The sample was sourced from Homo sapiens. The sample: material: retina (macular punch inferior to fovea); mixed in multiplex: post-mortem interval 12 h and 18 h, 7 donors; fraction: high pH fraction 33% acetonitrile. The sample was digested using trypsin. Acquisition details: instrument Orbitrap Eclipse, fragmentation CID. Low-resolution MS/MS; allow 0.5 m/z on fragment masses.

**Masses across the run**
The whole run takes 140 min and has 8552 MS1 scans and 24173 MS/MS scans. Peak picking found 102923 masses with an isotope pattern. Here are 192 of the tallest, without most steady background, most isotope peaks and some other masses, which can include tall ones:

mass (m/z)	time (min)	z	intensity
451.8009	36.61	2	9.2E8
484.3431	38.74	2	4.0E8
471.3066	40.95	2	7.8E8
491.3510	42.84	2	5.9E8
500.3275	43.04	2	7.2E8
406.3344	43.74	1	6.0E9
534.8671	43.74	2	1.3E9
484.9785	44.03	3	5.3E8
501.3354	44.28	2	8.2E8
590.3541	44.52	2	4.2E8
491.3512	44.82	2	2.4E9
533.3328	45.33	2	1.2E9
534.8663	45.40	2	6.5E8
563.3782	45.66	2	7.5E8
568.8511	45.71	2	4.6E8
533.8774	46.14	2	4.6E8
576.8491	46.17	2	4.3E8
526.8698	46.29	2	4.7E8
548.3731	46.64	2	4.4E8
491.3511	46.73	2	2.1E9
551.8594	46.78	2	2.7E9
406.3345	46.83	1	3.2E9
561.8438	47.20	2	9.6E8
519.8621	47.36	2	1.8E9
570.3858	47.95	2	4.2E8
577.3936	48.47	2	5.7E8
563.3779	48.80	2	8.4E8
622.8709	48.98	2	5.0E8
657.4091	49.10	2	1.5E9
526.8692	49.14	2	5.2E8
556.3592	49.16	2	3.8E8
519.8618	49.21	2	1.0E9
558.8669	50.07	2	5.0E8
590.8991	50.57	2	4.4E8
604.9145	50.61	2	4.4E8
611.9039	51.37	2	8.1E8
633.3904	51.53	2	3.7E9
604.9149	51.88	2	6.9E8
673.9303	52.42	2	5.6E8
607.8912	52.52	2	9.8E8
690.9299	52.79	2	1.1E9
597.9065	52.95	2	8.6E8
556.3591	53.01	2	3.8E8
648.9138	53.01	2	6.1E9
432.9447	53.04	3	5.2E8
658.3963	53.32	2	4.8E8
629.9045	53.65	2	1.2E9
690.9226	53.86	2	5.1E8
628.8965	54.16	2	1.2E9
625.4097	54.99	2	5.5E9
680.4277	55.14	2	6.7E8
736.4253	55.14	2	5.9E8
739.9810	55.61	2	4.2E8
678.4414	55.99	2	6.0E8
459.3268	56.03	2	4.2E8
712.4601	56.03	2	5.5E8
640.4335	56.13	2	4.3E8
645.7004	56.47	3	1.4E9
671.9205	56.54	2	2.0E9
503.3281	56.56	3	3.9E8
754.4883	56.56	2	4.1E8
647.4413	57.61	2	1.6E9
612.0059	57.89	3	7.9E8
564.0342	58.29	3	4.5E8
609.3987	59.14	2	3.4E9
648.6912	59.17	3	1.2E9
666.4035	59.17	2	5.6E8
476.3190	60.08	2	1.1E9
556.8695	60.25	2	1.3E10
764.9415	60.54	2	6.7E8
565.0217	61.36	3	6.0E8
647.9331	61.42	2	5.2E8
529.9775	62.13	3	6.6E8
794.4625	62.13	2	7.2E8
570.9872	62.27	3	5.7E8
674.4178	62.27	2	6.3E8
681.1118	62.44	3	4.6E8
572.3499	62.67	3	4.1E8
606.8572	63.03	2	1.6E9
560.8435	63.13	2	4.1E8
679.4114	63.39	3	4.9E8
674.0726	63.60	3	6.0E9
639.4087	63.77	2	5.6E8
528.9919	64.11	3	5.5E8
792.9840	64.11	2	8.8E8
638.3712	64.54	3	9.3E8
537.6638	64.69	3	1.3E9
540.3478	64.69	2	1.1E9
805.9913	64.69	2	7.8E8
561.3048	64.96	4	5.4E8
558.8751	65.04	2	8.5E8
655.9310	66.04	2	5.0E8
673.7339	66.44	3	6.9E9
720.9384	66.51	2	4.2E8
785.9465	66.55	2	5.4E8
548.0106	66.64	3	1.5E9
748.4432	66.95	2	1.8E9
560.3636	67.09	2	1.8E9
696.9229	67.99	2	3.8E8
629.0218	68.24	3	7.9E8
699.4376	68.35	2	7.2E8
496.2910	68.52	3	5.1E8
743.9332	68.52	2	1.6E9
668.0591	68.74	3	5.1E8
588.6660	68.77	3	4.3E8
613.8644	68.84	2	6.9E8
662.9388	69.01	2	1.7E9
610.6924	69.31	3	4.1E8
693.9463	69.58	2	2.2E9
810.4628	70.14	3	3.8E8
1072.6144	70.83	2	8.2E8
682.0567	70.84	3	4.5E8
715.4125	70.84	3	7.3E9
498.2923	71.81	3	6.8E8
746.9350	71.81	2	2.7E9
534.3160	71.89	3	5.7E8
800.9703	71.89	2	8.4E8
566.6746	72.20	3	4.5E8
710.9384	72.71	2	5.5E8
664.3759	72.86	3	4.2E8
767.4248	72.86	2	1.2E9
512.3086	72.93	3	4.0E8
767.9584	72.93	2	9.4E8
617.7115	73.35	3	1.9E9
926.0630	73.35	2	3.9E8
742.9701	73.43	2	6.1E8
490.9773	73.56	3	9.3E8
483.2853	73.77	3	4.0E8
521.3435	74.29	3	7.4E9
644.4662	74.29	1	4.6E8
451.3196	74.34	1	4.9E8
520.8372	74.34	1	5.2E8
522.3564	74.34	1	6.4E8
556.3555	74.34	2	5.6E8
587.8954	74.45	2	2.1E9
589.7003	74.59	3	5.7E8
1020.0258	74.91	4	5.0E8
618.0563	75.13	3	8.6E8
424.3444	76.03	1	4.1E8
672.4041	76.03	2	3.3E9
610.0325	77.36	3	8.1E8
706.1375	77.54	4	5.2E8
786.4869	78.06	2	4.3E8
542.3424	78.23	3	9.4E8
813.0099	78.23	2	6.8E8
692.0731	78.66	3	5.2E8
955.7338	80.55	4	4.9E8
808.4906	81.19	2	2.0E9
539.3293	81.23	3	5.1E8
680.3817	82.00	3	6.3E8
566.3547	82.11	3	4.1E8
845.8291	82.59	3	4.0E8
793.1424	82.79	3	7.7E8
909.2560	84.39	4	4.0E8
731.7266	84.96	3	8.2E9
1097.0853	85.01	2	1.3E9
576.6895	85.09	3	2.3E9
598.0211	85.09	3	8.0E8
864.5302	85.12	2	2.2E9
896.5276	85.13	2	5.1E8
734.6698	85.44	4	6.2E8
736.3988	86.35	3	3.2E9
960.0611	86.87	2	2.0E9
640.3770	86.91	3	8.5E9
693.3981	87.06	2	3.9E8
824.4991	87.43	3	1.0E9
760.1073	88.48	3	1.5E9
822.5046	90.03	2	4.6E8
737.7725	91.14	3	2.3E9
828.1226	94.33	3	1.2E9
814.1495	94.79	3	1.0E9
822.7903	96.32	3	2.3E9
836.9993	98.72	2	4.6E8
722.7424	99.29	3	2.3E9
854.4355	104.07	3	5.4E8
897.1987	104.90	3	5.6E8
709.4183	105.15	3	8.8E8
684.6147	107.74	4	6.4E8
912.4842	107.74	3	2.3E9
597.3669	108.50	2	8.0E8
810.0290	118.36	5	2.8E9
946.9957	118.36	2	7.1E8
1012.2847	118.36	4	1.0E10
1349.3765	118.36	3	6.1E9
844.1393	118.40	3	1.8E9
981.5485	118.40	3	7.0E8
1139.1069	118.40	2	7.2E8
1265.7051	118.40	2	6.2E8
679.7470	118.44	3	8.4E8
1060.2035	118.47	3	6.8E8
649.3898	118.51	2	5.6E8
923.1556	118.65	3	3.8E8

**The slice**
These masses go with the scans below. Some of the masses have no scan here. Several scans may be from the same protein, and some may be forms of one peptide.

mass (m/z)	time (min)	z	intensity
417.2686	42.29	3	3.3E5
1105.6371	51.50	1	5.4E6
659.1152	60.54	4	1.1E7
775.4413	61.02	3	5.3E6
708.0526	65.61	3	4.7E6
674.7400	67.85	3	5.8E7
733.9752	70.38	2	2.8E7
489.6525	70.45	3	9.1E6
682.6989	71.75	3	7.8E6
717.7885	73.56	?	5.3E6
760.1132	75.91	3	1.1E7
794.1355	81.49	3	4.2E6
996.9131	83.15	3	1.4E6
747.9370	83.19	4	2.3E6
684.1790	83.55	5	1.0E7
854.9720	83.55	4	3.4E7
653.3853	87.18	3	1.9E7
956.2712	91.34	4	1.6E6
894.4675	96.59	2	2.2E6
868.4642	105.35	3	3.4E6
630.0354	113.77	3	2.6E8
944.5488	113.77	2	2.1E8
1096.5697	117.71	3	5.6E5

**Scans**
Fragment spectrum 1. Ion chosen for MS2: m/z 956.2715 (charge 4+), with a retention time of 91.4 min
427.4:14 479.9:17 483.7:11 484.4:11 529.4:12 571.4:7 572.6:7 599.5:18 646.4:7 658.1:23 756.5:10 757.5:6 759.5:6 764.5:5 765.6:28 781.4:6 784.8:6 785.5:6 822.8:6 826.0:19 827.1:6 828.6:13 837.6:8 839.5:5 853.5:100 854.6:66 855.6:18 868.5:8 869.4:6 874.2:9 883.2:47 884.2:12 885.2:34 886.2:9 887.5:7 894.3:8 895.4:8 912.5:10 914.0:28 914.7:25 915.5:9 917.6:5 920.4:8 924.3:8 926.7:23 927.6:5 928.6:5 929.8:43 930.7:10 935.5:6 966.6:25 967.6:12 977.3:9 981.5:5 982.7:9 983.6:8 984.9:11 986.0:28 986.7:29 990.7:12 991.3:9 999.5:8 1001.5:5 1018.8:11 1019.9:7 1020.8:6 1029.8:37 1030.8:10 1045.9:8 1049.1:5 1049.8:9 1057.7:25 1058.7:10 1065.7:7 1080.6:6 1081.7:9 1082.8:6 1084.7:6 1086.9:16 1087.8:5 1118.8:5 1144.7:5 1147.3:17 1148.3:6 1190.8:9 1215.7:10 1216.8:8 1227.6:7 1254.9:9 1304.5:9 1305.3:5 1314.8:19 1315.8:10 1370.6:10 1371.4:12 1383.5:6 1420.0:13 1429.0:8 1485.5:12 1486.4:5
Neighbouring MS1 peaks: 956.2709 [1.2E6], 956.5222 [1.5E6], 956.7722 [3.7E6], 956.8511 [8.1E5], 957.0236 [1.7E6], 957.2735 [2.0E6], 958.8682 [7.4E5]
Annotation:
- 427.4: y8++
- 484.4: y4+
- 571.4: y5+
- 646.4: b4+
- 756.5: y7+
- 759.5: b5+
- 826.0: y16++
- 853.5: y8+
- 854.6: y8+ isotope
- 883.2: y18++
- 887.5: b6+
- 926.7: y19++
- 929.8: b17++
- 966.6: y9+
- 967.6: y9+ isotope
- 977.3: b18-H2O++
- 986.0: b18++
- 1018.8: y21++
- 1029.8: b19++
- 1057.7: b8+
- 1058.7: b8+ isotope
- 1065.7: y10+
- 1086.9: b21++
- 1118.8: y23++
- 1144.7: b9+
- 1147.3: y24++
- 1190.8: y25++
- 1215.7: b10+
- 1216.8: b10+ isotope
- 1254.9: y26++
- 1304.5: y27++
- 1314.8: b11+
- 1315.8: b11+ isotope
- 1383.5: y29++
- 1420.0: b28-H2O++
- 1429.0: b28++
- 1485.5: b29++
Sequence: (+304.21)-AQAALQAVSAVQSGSLALSGGPSNEGTVLPGQSPVLR
Estimated probability: 99%

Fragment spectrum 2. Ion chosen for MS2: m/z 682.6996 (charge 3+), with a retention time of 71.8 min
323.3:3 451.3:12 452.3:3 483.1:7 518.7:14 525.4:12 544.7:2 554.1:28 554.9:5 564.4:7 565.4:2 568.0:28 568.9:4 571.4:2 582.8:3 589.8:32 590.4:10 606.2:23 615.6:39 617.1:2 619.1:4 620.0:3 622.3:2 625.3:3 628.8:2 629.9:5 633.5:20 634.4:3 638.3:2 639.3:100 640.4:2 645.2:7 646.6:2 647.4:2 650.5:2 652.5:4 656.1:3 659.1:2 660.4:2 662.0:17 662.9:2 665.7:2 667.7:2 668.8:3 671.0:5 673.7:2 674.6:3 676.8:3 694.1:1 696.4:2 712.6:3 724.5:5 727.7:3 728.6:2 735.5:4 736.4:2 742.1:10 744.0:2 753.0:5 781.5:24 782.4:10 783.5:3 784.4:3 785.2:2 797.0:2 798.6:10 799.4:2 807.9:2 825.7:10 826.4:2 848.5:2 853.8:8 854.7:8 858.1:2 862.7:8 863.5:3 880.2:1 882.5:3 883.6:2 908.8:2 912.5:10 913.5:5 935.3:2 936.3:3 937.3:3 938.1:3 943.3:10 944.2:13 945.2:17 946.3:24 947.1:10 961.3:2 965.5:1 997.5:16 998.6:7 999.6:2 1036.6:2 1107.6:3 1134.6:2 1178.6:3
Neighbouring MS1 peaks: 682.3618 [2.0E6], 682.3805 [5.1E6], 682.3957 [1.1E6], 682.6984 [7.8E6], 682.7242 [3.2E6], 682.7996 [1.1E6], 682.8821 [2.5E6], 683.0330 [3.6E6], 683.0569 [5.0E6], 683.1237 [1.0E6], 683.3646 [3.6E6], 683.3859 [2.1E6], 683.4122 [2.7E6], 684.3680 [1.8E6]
Annotation:
- 451.3: y1+
- 452.3: y1+ isotope
- 525.4: y6++
- 564.4: y2+
- 565.4: y2+ isotope
- 568.0: b7++
- 582.8: y7++
- 622.3: b3+
- 633.5: b8++
- 662.0: b9++
- 724.5: y3+
- 735.5: b4+
- 736.4: b4+ isotope
- 742.1: b10++
- 781.5: y4+
- 782.4: y4+ isotope
- 798.6: b11++
- 882.5: b5+
- 883.6: b5+ isotope
- 912.5: y5+
- 913.5: y5+ isotope
- 997.5: b6+
- 998.6: b6+ isotope
Sequence: (+304.21)-SMVLFDHMGC(+57.02)LK(+304.21)
Estimated probability: 99%

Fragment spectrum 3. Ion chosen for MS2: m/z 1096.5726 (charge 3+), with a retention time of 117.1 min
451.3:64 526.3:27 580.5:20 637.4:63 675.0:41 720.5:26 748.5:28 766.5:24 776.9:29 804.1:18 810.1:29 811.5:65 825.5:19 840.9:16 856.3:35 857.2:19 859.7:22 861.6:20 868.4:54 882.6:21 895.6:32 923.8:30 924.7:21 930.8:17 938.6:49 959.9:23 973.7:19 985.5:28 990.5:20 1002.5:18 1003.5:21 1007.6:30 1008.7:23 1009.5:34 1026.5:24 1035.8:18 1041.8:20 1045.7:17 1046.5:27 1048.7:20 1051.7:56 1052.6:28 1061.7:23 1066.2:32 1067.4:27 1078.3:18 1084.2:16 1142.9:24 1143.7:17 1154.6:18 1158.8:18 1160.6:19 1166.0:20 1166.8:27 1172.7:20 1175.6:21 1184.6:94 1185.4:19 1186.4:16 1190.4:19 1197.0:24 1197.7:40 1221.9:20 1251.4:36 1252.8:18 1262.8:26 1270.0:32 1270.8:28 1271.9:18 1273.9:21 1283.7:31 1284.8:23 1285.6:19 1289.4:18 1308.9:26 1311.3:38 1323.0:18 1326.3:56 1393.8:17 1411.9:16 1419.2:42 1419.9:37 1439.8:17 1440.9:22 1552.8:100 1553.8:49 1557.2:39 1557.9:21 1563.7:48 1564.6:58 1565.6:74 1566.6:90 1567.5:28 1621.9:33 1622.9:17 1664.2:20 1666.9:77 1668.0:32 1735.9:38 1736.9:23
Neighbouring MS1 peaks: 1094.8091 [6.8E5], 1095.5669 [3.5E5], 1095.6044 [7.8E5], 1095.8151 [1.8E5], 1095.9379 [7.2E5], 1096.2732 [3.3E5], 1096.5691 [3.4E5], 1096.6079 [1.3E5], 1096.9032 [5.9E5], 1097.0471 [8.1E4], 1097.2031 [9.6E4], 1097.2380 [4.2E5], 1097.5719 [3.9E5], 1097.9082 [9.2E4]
Annotation:
- 451.3: y1+
- 580.5: b2+
- 637.4: y2+
- 748.5: y3-H2O+
- 766.5: y3+
- 776.9: b11++
- 811.5: y10++
- 825.5: b5+
- 868.4: y11++
- 882.6: b13++
- 895.6: y4+
- 938.6: b6+
- 1003.5: b15++
- 1009.5: y5-NH3+
- 1026.5: y5+
- 1051.7: b7+
- 1052.6: b7+ isotope
- 1061.7: y14++
- 1154.6: y6+
- 1166.8: b8+ or y16-H2O++
- 1175.6: y16++
- 1197.0: b18++
- 1252.8: b19-H2O++
- 1283.7: y7+
- 1284.8: y7+ isotope
- 1311.3: y19++
- 1326.3: b20++
- 1419.2: b21++
- 1439.8: b10+
- 1552.8: b11+
- 1553.8: b11+ isotope
- 1621.9: y10+
- 1622.9: y10+ isotope
- 1666.9: b12+
- 1668.0: b12+ isotope
- 1735.9: y11+
- 1736.9: y11+ isotope
Sequence: (+304.21)-QFSSALIDC(+57.02)LINPLQEQMEEWK(+304.21)
Estimated probability: 99%

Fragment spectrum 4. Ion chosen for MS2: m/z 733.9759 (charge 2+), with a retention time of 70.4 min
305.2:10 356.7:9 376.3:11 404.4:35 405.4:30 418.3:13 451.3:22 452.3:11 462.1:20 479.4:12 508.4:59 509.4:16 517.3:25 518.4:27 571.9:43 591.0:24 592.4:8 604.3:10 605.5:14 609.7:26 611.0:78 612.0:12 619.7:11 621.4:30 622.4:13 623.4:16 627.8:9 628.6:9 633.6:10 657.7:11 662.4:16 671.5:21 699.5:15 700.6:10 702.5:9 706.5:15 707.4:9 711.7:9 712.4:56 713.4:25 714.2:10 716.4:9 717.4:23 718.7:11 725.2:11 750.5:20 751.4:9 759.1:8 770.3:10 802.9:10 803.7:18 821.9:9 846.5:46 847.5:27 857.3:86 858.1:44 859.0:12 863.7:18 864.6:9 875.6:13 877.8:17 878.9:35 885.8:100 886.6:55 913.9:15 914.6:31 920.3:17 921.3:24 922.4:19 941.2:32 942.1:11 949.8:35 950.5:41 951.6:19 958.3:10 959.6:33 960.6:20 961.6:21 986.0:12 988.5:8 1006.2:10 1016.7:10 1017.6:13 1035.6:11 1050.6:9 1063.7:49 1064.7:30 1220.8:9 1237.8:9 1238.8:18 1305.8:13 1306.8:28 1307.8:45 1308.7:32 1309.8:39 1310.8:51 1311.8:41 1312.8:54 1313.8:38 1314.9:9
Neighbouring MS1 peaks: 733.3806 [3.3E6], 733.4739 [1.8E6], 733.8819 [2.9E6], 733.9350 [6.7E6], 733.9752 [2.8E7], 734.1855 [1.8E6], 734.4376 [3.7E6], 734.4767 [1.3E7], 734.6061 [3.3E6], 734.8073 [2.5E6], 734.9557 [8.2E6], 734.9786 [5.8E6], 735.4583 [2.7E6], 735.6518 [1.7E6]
Annotation:
- 418.3: b1+
- 451.3: y1+
- 508.4: y2+
- 509.4: y2+ isotope
- 621.4: y3+
- 622.4: y3+ isotope
- 699.5: b4-H2O+
- 717.4: b4+
- 725.2: p-H2O++
- 750.5: y4+
- 751.4: y4+ isotope
- 846.5: b5+
- 847.5: b5+ isotope
- 959.6: b6+
- 960.6: b6+ isotope
- 1016.7: b7+
Sequence: (+304.21)-ILSVELGK(+304.21)
Estimated probability: 90%

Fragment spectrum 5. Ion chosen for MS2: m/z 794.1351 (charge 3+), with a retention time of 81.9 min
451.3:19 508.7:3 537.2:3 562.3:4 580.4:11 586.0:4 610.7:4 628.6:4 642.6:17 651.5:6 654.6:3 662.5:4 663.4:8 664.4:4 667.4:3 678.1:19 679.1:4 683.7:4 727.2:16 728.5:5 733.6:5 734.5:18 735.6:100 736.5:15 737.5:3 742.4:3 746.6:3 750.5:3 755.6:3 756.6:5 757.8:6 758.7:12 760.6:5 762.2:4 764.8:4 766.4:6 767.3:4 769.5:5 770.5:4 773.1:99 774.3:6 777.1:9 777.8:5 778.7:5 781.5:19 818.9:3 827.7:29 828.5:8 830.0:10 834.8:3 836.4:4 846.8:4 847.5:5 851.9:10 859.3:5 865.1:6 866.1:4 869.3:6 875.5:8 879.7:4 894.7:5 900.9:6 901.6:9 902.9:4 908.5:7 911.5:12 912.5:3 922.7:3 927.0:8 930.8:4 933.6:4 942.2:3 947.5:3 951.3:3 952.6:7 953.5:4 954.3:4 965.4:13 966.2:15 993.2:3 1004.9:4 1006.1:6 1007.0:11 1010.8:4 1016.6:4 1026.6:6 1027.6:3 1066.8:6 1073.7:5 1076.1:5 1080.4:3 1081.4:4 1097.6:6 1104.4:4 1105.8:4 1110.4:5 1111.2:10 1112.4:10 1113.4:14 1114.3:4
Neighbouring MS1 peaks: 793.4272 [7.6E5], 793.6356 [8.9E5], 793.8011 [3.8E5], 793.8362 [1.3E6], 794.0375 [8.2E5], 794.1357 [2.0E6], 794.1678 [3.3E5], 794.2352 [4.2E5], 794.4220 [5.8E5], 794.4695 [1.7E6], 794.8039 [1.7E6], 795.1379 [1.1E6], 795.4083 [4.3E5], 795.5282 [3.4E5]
Annotation:
- 451.3: y1+
- 580.4: y2+
- 642.6: b9++
- 678.1: b10++
- 727.2: y3+
- 735.6: b11++
- 781.5: y4-NH3+
- 827.7: b13++
- 911.5: y5+
- 912.5: y5+ isotope
- 965.4: b15++
- 1016.6: b6+
- 1026.6: y6+
- 1027.6: y6+ isotope
- 1073.7: b7+
- 1097.6: y7+
Sequence: (+304.21)-RPVVLFGPIADIAM(+15.99)EK(+304.21)
Estimated probability: 99%

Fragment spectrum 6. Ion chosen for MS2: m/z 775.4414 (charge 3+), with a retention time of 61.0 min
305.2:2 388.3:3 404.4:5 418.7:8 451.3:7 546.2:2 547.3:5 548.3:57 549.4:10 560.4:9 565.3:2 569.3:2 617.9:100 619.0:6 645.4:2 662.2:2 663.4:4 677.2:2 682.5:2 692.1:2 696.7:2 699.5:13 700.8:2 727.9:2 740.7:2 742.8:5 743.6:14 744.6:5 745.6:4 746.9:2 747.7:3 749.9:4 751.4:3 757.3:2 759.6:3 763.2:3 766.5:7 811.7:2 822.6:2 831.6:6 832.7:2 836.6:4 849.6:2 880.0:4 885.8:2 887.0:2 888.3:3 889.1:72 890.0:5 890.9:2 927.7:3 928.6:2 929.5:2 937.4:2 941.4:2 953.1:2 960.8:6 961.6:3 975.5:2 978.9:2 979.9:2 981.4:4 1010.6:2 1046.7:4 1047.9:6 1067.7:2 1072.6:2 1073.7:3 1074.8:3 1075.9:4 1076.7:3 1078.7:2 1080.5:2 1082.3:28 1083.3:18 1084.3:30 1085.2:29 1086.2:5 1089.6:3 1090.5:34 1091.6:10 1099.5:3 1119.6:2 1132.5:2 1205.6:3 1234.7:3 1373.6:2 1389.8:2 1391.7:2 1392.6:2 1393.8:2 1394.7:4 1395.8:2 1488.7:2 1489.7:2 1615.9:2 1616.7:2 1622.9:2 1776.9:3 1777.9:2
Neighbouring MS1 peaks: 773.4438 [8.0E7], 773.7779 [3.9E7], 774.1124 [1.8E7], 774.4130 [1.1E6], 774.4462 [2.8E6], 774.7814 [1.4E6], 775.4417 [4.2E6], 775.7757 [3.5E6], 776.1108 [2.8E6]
Annotation:
- 404.4: b1+
- 418.7: b2++
- 451.3: y1+
- 548.3: y2+
- 549.4: y2+ isotope
- 560.4: b4++
- 617.9: b5++
- 663.4: y3+
- 699.5: b6++
- 749.9: b7++
- 831.6: b8++
- 836.6: b2+
- 889.1: b9++
- 927.7: y5+
- 928.6: y5+ isotope
- 1072.6: y6-H2O+
- 1090.5: y6+
- 1091.6: y6+ isotope
- 1119.6: b4+
- 1205.6: y7+
- 1234.7: b5+
- 1391.7: y8+
- 1392.6: y8+ isotope
- 1488.7: y9+
- 1489.7: y9+ isotope
- 1776.9: b9+
- 1777.9: b9+ isotope
Sequence: (+304.21)-VK(+304.21)PWN(+0.98)YTYDPK(+304.21)
Estimated probability: 99%

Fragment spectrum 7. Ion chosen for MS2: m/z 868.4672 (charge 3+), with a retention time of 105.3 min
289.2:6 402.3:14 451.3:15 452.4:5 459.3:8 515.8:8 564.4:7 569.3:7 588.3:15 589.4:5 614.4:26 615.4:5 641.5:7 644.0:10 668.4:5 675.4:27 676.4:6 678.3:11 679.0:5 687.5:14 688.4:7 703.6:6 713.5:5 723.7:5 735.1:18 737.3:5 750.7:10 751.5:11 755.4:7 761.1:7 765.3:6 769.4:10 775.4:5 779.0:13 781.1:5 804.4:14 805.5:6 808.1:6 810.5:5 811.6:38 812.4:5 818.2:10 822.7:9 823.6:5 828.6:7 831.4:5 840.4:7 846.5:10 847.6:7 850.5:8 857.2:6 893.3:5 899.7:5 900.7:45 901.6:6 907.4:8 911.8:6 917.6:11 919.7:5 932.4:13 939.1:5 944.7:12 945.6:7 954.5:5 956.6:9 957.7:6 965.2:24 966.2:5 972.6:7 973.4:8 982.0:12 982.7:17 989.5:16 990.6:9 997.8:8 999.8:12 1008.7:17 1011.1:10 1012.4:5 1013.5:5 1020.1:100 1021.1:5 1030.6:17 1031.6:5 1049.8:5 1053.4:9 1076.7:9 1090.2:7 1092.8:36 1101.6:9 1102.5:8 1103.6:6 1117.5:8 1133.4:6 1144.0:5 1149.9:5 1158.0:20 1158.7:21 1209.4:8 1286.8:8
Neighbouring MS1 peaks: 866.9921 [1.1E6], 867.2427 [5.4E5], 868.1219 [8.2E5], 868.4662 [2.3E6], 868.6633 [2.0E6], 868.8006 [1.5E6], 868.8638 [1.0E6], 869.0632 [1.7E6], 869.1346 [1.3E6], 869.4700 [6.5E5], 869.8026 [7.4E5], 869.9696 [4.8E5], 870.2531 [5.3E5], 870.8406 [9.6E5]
Annotation:
- 289.2: y2+
- 402.3: y3+
- 588.3: y4+
- 589.4: y4+ isotope
- 644.0: b10++
- 675.4: y5+
- 676.4: y5+ isotope
- 687.5: b11++
- 735.1: b12-H2O++
- 775.4: b5+
- 804.4: y6+
- 805.5: y6+ isotope
- 808.1: b13++
- 846.5: b6+
- 847.6: b6+ isotope
- 900.7: b15++
- 917.6: b7+
- 965.2: b16++
- 989.5: y8+
- 990.6: y8+ isotope
- 999.8: b17-H2O++
- 1008.7: b17++
- 1030.6: b8+
- 1031.6: b8+ isotope
- 1092.8: b18-H2O++
- 1101.6: b18++
- 1117.5: y9+
- 1158.0: b19++
- 1158.7: b9+
- 1286.8: b10+
Sequence: (+304.21)-QAALSAALQQSLQNAESWINR
Estimated probability: 99%

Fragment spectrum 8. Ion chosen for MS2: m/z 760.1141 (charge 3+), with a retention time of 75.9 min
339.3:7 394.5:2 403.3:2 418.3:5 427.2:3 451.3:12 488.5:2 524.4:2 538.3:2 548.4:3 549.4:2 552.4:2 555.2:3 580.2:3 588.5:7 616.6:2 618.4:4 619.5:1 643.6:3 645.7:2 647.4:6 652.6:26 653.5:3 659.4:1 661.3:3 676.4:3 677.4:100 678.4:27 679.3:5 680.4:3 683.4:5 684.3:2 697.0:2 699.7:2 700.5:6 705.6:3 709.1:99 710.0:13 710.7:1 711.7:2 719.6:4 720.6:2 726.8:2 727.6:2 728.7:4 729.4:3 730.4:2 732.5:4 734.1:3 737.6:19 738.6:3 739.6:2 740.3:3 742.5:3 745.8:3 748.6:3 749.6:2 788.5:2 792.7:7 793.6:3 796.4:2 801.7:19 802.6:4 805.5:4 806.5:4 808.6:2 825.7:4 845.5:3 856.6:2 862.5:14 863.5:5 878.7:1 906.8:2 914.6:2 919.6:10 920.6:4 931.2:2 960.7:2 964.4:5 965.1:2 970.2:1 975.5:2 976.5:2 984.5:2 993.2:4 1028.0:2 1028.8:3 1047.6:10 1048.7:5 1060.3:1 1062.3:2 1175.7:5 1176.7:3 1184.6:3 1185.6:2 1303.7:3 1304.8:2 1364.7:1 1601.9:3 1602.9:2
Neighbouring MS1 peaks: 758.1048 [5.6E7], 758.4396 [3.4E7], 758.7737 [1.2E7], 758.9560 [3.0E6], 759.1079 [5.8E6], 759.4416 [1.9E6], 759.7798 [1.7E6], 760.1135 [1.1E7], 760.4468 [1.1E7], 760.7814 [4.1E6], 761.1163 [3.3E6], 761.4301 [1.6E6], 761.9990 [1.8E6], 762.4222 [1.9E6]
Annotation:
- 418.3: b1+
- 451.3: y1+
- 588.5: b8++
- 618.4: b3+
- 619.5: b3+ isotope
- 652.6: b9++
- 677.4: y3+
- 678.4: y3+ isotope
- 705.6: b4+
- 709.1: b10++
- 737.6: b11++
- 801.7: b12++
- 805.5: y4+
- 806.5: b5+
- 862.5: y5+
- 863.5: y5+ isotope
- 914.6: b14++
- 919.6: b6+
- 920.6: b6+ isotope
- 975.5: y6+
- 1047.6: b7+
- 1048.7: b7+ isotope
- 1175.7: b8+
- 1176.7: b8+ isotope
- 1303.7: b9+
- 1304.8: b9+ isotope
- 1601.9: b12+
- 1602.9: b12+ isotope
Sequence: (+304.21)-ISLSTLQQQLGQPEK(+304.21)
Estimated probability: 99%

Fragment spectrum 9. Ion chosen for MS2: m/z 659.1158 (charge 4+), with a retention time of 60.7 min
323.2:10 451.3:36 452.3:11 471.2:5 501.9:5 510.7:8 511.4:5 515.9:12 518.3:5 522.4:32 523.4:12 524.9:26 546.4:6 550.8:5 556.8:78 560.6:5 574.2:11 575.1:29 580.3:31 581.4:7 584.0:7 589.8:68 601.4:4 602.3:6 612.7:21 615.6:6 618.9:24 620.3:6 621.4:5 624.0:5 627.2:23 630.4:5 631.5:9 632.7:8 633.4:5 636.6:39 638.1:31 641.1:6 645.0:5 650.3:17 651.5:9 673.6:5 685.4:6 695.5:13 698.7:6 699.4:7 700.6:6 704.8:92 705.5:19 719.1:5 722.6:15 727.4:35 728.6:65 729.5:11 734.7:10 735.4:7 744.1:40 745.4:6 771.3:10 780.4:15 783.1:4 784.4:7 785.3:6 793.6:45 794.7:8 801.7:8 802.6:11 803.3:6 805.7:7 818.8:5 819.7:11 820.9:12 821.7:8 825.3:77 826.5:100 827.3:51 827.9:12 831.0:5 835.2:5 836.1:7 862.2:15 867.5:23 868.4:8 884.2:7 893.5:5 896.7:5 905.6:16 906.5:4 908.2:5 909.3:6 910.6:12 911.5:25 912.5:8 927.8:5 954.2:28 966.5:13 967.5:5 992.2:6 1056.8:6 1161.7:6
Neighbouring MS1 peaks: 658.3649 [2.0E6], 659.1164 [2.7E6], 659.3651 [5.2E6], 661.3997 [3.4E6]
Annotation: no ion series assigned
Sequence: no peptide assigned

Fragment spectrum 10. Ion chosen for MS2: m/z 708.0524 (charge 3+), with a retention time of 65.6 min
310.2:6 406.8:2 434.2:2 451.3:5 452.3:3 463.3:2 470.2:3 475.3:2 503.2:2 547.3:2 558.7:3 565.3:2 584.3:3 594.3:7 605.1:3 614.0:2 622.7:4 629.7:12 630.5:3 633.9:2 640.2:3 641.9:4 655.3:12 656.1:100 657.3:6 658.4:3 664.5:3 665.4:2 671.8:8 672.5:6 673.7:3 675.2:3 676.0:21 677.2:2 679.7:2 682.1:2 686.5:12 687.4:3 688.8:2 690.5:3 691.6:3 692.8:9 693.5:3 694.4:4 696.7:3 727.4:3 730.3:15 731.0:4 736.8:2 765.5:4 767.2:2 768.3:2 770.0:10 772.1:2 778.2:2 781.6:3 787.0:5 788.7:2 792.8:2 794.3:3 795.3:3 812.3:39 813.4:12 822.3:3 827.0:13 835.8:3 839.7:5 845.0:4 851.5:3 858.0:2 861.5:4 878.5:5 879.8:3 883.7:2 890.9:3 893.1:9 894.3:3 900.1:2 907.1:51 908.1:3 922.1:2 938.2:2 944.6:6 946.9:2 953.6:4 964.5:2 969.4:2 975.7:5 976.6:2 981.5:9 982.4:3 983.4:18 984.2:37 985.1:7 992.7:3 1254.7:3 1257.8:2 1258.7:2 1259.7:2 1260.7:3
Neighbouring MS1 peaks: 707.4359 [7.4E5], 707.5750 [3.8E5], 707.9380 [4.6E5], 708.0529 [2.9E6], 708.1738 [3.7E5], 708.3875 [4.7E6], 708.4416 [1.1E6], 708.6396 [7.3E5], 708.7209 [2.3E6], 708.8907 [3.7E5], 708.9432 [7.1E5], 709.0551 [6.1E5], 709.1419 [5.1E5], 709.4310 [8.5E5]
Annotation:
- 310.2: y3+
- 434.2: b1+
- 470.2: y4+
- 547.3: b2+
- 584.3: y5+
- 656.1: b6++
- 694.4: b3+
- 765.5: b4+
- 770.0: b8++
- 812.3: y7+
- 813.4: y7+ isotope
- 827.0: b9++
- 878.5: b5+
- 907.1: b10++
- 984.2: b12++
Sequence: (+304.21)-ELFALK(+304.21)PMNC(+57.02)PGH
Estimated probability: 99%

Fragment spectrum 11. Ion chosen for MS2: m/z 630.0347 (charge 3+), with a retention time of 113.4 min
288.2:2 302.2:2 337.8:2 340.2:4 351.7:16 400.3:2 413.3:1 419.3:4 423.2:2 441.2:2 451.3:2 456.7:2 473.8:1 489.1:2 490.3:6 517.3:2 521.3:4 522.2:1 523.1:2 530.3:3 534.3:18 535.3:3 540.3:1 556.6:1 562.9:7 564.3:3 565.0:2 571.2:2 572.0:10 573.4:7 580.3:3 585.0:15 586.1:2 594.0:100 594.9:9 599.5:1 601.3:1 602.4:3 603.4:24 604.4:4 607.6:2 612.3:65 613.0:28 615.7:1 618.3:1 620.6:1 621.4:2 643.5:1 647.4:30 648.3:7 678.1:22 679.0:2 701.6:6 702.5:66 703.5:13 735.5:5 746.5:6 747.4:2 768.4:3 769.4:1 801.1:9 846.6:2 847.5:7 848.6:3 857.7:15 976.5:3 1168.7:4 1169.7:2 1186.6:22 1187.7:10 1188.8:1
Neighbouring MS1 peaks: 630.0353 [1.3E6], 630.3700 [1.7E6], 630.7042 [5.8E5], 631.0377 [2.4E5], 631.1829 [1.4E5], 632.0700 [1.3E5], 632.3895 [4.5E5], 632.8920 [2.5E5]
Annotation:
- 351.7: b4++
- 419.3: y3+
- 490.3: b2+
- 521.3: b7++
- 534.3: y4+
- 535.3: y4+ isotope
- 562.9: b8-H2O++
- 572.0: b8++
- 585.0: y10-H2O++
- 594.0: y10++
- 603.4: b3+
- 604.4: b3+ isotope
- 612.3: b9-H2O++
- 647.4: y5+
- 648.3: y5+ isotope
- 678.1: b10++
- 702.5: b4+
- 703.5: b4+ isotope
- 735.5: b11++
- 746.5: y6+
- 747.4: y6+ isotope
- 801.1: b12++
- 847.5: y7+
- 857.7: b13++
- 976.5: y8+
- 1168.7: y10-H2O+
- 1186.6: y10+
- 1187.7: y10+ isotope
Sequence: (+304.21)-GQLVPLETVLDMLR
Estimated probability: 99%

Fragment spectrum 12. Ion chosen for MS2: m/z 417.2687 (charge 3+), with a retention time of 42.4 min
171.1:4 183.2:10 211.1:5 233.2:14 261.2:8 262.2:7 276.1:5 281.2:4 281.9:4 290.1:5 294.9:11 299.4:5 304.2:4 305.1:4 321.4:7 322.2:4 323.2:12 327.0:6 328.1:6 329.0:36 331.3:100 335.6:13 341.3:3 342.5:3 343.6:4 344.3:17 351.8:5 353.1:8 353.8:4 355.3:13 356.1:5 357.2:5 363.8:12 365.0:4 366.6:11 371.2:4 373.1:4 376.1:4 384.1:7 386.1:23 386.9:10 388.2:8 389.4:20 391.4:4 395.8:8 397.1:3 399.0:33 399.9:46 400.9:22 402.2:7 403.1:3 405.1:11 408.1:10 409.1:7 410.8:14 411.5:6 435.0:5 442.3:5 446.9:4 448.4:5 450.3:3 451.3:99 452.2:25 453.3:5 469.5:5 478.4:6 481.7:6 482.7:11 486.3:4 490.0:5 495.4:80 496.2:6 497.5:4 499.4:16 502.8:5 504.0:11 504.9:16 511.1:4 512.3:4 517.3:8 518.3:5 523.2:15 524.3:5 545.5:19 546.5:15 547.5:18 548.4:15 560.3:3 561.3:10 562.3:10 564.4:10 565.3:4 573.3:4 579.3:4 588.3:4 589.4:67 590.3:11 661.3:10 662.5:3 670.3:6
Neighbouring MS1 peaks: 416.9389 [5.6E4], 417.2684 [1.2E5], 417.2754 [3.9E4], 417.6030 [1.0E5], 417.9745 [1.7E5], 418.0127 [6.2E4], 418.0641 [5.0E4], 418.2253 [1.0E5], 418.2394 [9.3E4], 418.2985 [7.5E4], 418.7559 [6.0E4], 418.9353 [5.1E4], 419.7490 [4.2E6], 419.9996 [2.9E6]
Annotation: no ion series assigned
Sequence: unidentified

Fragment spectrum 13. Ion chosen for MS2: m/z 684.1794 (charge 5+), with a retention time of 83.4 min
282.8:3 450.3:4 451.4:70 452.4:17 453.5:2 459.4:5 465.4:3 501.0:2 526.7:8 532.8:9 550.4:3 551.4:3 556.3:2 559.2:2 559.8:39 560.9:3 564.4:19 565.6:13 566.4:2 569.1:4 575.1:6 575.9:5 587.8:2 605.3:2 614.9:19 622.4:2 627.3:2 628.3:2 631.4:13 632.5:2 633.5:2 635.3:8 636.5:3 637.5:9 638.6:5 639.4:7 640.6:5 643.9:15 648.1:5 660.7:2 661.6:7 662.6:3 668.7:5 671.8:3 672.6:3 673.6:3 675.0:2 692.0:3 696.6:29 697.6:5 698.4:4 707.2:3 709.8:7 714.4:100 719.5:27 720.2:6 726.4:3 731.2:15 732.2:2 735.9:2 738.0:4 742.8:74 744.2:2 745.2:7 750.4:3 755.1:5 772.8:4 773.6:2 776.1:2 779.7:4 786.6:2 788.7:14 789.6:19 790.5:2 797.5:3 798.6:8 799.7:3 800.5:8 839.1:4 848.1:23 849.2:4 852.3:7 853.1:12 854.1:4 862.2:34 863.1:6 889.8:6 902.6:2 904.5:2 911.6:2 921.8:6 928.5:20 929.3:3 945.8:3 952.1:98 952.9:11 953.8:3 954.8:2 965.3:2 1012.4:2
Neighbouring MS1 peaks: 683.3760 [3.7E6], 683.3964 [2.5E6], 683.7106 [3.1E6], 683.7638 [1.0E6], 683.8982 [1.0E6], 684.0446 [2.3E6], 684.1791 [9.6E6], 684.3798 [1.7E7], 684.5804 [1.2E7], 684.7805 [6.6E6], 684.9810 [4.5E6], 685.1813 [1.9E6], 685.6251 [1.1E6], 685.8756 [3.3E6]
Annotation:
- 451.4: y1+
- 452.4: y1+ isotope
- 564.4: y2+
- 635.3: y3+
- 636.5: y3+ isotope
- 750.4: y4+
- 788.7: y11++
- 798.6: b10++
- 848.1: b11++
- 853.1: y12-H2O++
- 862.2: y12++
- 928.5: b20+++
- 952.1: b21+++
Sequence: (+304.21)-K(+304.21)VNAEGSVDSVFSQVC(+57.02)THLDALK(+304.21)
Estimated probability: 99%

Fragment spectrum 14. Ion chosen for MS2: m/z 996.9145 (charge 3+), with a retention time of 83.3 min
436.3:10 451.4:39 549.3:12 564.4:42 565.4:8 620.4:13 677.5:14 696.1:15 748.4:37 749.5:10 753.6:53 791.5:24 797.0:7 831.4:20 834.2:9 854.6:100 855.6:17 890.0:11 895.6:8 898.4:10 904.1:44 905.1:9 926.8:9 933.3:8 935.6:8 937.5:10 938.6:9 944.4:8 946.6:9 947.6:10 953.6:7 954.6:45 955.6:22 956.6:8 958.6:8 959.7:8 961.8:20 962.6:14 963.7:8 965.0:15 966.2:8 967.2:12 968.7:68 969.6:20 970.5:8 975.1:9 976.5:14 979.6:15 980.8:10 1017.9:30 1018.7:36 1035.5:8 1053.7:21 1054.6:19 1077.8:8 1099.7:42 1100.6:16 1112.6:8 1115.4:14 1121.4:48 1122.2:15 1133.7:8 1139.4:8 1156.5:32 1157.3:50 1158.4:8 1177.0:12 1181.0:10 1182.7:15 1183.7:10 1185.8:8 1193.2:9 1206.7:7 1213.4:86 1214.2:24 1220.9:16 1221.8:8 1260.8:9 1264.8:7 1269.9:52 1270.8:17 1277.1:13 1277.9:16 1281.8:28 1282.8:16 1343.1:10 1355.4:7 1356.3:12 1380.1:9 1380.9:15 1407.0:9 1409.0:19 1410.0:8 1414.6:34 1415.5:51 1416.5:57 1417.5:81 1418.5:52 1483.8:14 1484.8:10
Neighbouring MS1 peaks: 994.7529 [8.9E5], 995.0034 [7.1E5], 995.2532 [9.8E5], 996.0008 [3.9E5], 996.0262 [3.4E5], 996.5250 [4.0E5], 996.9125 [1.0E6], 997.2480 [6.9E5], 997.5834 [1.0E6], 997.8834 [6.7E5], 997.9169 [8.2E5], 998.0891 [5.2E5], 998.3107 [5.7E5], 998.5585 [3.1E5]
Annotation:
- 436.3: b1+
- 451.4: y1+
- 549.3: b2+
- 564.4: y2+
- 565.4: y2+ isotope
- 620.4: b3+
- 677.5: y3+
- 696.1: b7++
- 748.4: b4+
- 749.5: b4+ isotope
- 753.6: b8++
- 791.5: y4+
- 797.0: b9++
- 854.6: b10++
- 904.1: b11++
- 937.5: y5-NH3+
- 954.6: y5+
- 955.6: y5+ isotope
- 958.6: b6+
- 959.7: b12-H2O++
- 968.7: b12++
- 1017.9: b13++
- 1053.7: y6+
- 1099.7: b14++
- 1121.4: y14++
- 1156.5: b15++
- 1182.7: y7+
- 1183.7: y7+ isotope
- 1213.4: b16++
- 1220.9: y16++
- 1260.8: b17-H2O++
- 1264.8: y8-NH3+
- 1269.9: b17++
- 1281.8: y8+
- 1282.8: y8+ isotope
- 1483.8: y10+
- 1484.8: y10+ isotope
Sequence: (+304.21)-MLAQPLK(+304.21)DSDVEVYNIIK(+304.21)
Estimated probability: 99%

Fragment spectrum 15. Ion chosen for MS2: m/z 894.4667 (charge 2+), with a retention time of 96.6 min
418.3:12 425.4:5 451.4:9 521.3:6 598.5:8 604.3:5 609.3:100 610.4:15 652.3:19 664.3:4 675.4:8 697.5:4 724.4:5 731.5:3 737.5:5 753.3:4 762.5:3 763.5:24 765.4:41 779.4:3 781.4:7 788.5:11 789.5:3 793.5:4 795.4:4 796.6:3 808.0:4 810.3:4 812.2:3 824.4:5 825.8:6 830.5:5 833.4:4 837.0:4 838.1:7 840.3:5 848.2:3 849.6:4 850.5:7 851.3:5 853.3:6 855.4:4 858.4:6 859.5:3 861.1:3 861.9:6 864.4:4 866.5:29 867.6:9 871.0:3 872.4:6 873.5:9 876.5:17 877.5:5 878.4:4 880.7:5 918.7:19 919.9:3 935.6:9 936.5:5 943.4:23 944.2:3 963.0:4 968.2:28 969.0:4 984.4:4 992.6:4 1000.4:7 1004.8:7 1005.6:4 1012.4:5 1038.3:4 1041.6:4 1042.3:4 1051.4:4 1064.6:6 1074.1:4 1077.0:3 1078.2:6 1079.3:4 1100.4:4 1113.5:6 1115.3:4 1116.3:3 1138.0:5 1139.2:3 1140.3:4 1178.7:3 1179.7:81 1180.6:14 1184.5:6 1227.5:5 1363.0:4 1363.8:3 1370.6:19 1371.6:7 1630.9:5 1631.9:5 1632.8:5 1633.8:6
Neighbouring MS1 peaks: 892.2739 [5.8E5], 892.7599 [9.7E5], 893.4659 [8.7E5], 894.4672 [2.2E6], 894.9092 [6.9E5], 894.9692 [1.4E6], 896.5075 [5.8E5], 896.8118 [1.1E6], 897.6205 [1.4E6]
Annotation:
- 418.3: b1+
- 609.3: y5+
- 610.4: y5+ isotope
- 675.4: b3+
- 724.4: y6+
- 788.5: b4+
- 789.5: b4+ isotope
- 935.6: b5+
- 936.5: b5+ isotope
- 1000.4: y8+
- 1064.6: b6+
- 1113.5: y9+
- 1179.7: b7+
- 1180.6: b7+ isotope
- 1184.5: y10+
- 1370.6: y11+
- 1371.6: y11+ isotope
Sequence: (+304.21)-IWALFEDPYSSR
Estimated probability: 99%

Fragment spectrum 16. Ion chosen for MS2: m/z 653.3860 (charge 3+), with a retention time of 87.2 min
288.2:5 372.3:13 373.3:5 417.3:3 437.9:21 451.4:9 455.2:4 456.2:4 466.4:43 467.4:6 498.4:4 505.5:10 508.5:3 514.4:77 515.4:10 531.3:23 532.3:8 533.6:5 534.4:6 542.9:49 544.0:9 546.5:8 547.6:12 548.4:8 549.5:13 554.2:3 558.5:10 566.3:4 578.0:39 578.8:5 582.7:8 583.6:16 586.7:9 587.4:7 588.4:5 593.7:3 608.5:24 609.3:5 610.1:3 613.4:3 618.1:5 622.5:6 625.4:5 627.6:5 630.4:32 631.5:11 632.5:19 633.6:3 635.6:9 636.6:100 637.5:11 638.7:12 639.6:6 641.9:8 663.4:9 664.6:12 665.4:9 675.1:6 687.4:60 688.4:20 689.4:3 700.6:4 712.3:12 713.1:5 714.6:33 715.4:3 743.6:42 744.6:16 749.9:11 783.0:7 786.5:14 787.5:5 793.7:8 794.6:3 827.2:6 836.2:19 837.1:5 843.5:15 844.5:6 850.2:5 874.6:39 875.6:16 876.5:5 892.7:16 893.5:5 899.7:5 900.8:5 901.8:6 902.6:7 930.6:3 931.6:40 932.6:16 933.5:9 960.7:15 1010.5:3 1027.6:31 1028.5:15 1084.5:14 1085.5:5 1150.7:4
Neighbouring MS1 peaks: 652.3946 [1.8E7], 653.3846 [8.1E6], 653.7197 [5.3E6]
Annotation:
- 288.2: y2+
- 417.3: y3+
- 505.5: y10-H2O++
- 514.4: y10++
- 531.3: y4+
- 532.3: y4+ isotope
- 542.9: y11++
- 549.5: b8-H2O++
- 558.5: b8++
- 578.0: b9-H2O++
- 608.5: y12++
- 630.4: y5+
- 631.5: y5+ isotope
- 636.6: b10++
- 687.4: y6+
- 688.4: y6+ isotope
- 714.6: b12++ or y14++
- 743.6: b4+
- 744.6: b4+ isotope
- 786.5: y7+
- 787.5: y7+ isotope
- 836.2: b14++
- 843.5: y8+
- 844.5: y8+ isotope
- 874.6: b5+
- 875.6: b5+ isotope
- 892.7: b15++
- 930.6: y9+
- 931.6: b6+
- 932.6: b6+ isotope
- 1027.6: y10+
- 1028.5: y10+ isotope
- 1084.5: y11+
- 1085.5: y11+ isotope
Sequence: (+304.21)-LIVLMGPSGVGVNELR
Estimated probability: 99%

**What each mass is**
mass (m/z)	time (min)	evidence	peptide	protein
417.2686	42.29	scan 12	unlabelled	-
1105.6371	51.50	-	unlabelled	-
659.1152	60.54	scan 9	unlabelled	-
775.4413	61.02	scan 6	(+304.21)-VK(+304.21)PWN(+0.98)YTYDPK(+304.21)	GYG1
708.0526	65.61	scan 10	(+304.21)-ELFALK(+304.21)PMNC(+57.02)PGH	TARS1
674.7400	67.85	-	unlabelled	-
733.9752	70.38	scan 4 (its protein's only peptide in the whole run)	(+304.21)-ILSVELGK(+304.21)	FADS1 (rests on one peptide)
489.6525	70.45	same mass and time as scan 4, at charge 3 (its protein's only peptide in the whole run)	(+304.21)-ILSVELGK(+304.21)	FADS1 (rests on one peptide)
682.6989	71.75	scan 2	(+304.21)-SMVLFDHMGC(+57.02)LK(+304.21)	TOP2B
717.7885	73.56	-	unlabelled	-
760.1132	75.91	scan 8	(+304.21)-ISLSTLQQQLGQPEK(+304.21)	GTF3C3
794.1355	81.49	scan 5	(+304.21)-RPVVLFGPIADIAM(+15.99)EK(+304.21)	TJP2
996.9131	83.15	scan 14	(+304.21)-MLAQPLK(+304.21)DSDVEVYNIIK(+304.21)	SHMT1
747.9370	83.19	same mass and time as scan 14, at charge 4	(+304.21)-MLAQPLK(+304.21)DSDVEVYNIIK(+304.21)	SHMT1
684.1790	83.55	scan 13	(+304.21)-K(+304.21)VNAEGSVDSVFSQVC(+57.02)THLDALK(+304.21)	AK1
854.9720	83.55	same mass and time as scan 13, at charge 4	(+304.21)-K(+304.21)VNAEGSVDSVFSQVC(+57.02)THLDALK(+304.21)	AK1
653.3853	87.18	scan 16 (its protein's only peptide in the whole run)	(+304.21)-LIVLMGPSGVGVNELR	MPP4 (rests on one peptide)
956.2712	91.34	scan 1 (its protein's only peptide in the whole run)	(+304.21)-AQAALQAVSAVQSGSLALSGGPSNEGTVLPGQSPVLR	PTBP3 (rests on one peptide)
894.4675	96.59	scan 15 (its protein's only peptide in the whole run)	(+304.21)-IWALFEDPYSSR	KCNC1 (rests on one peptide)
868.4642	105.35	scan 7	(+304.21)-QAALSAALQQSLQNAESWINR	DIP2B
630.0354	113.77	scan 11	(+304.21)-GQLVPLETVLDMLR	AK1
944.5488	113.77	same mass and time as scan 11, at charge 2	(+304.21)-GQLVPLETVLDMLR	AK1
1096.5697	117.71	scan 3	(+304.21)-QFSSALIDC(+57.02)LINPLQEQMEEWK(+304.21)	MTSS1

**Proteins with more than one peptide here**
- Scans 11 and 13: 2 peptides of Adenylate kinase isoenzyme 1 (AK1, P00568). These scans cover residues 64-77 and 172-194 of its 194 residues.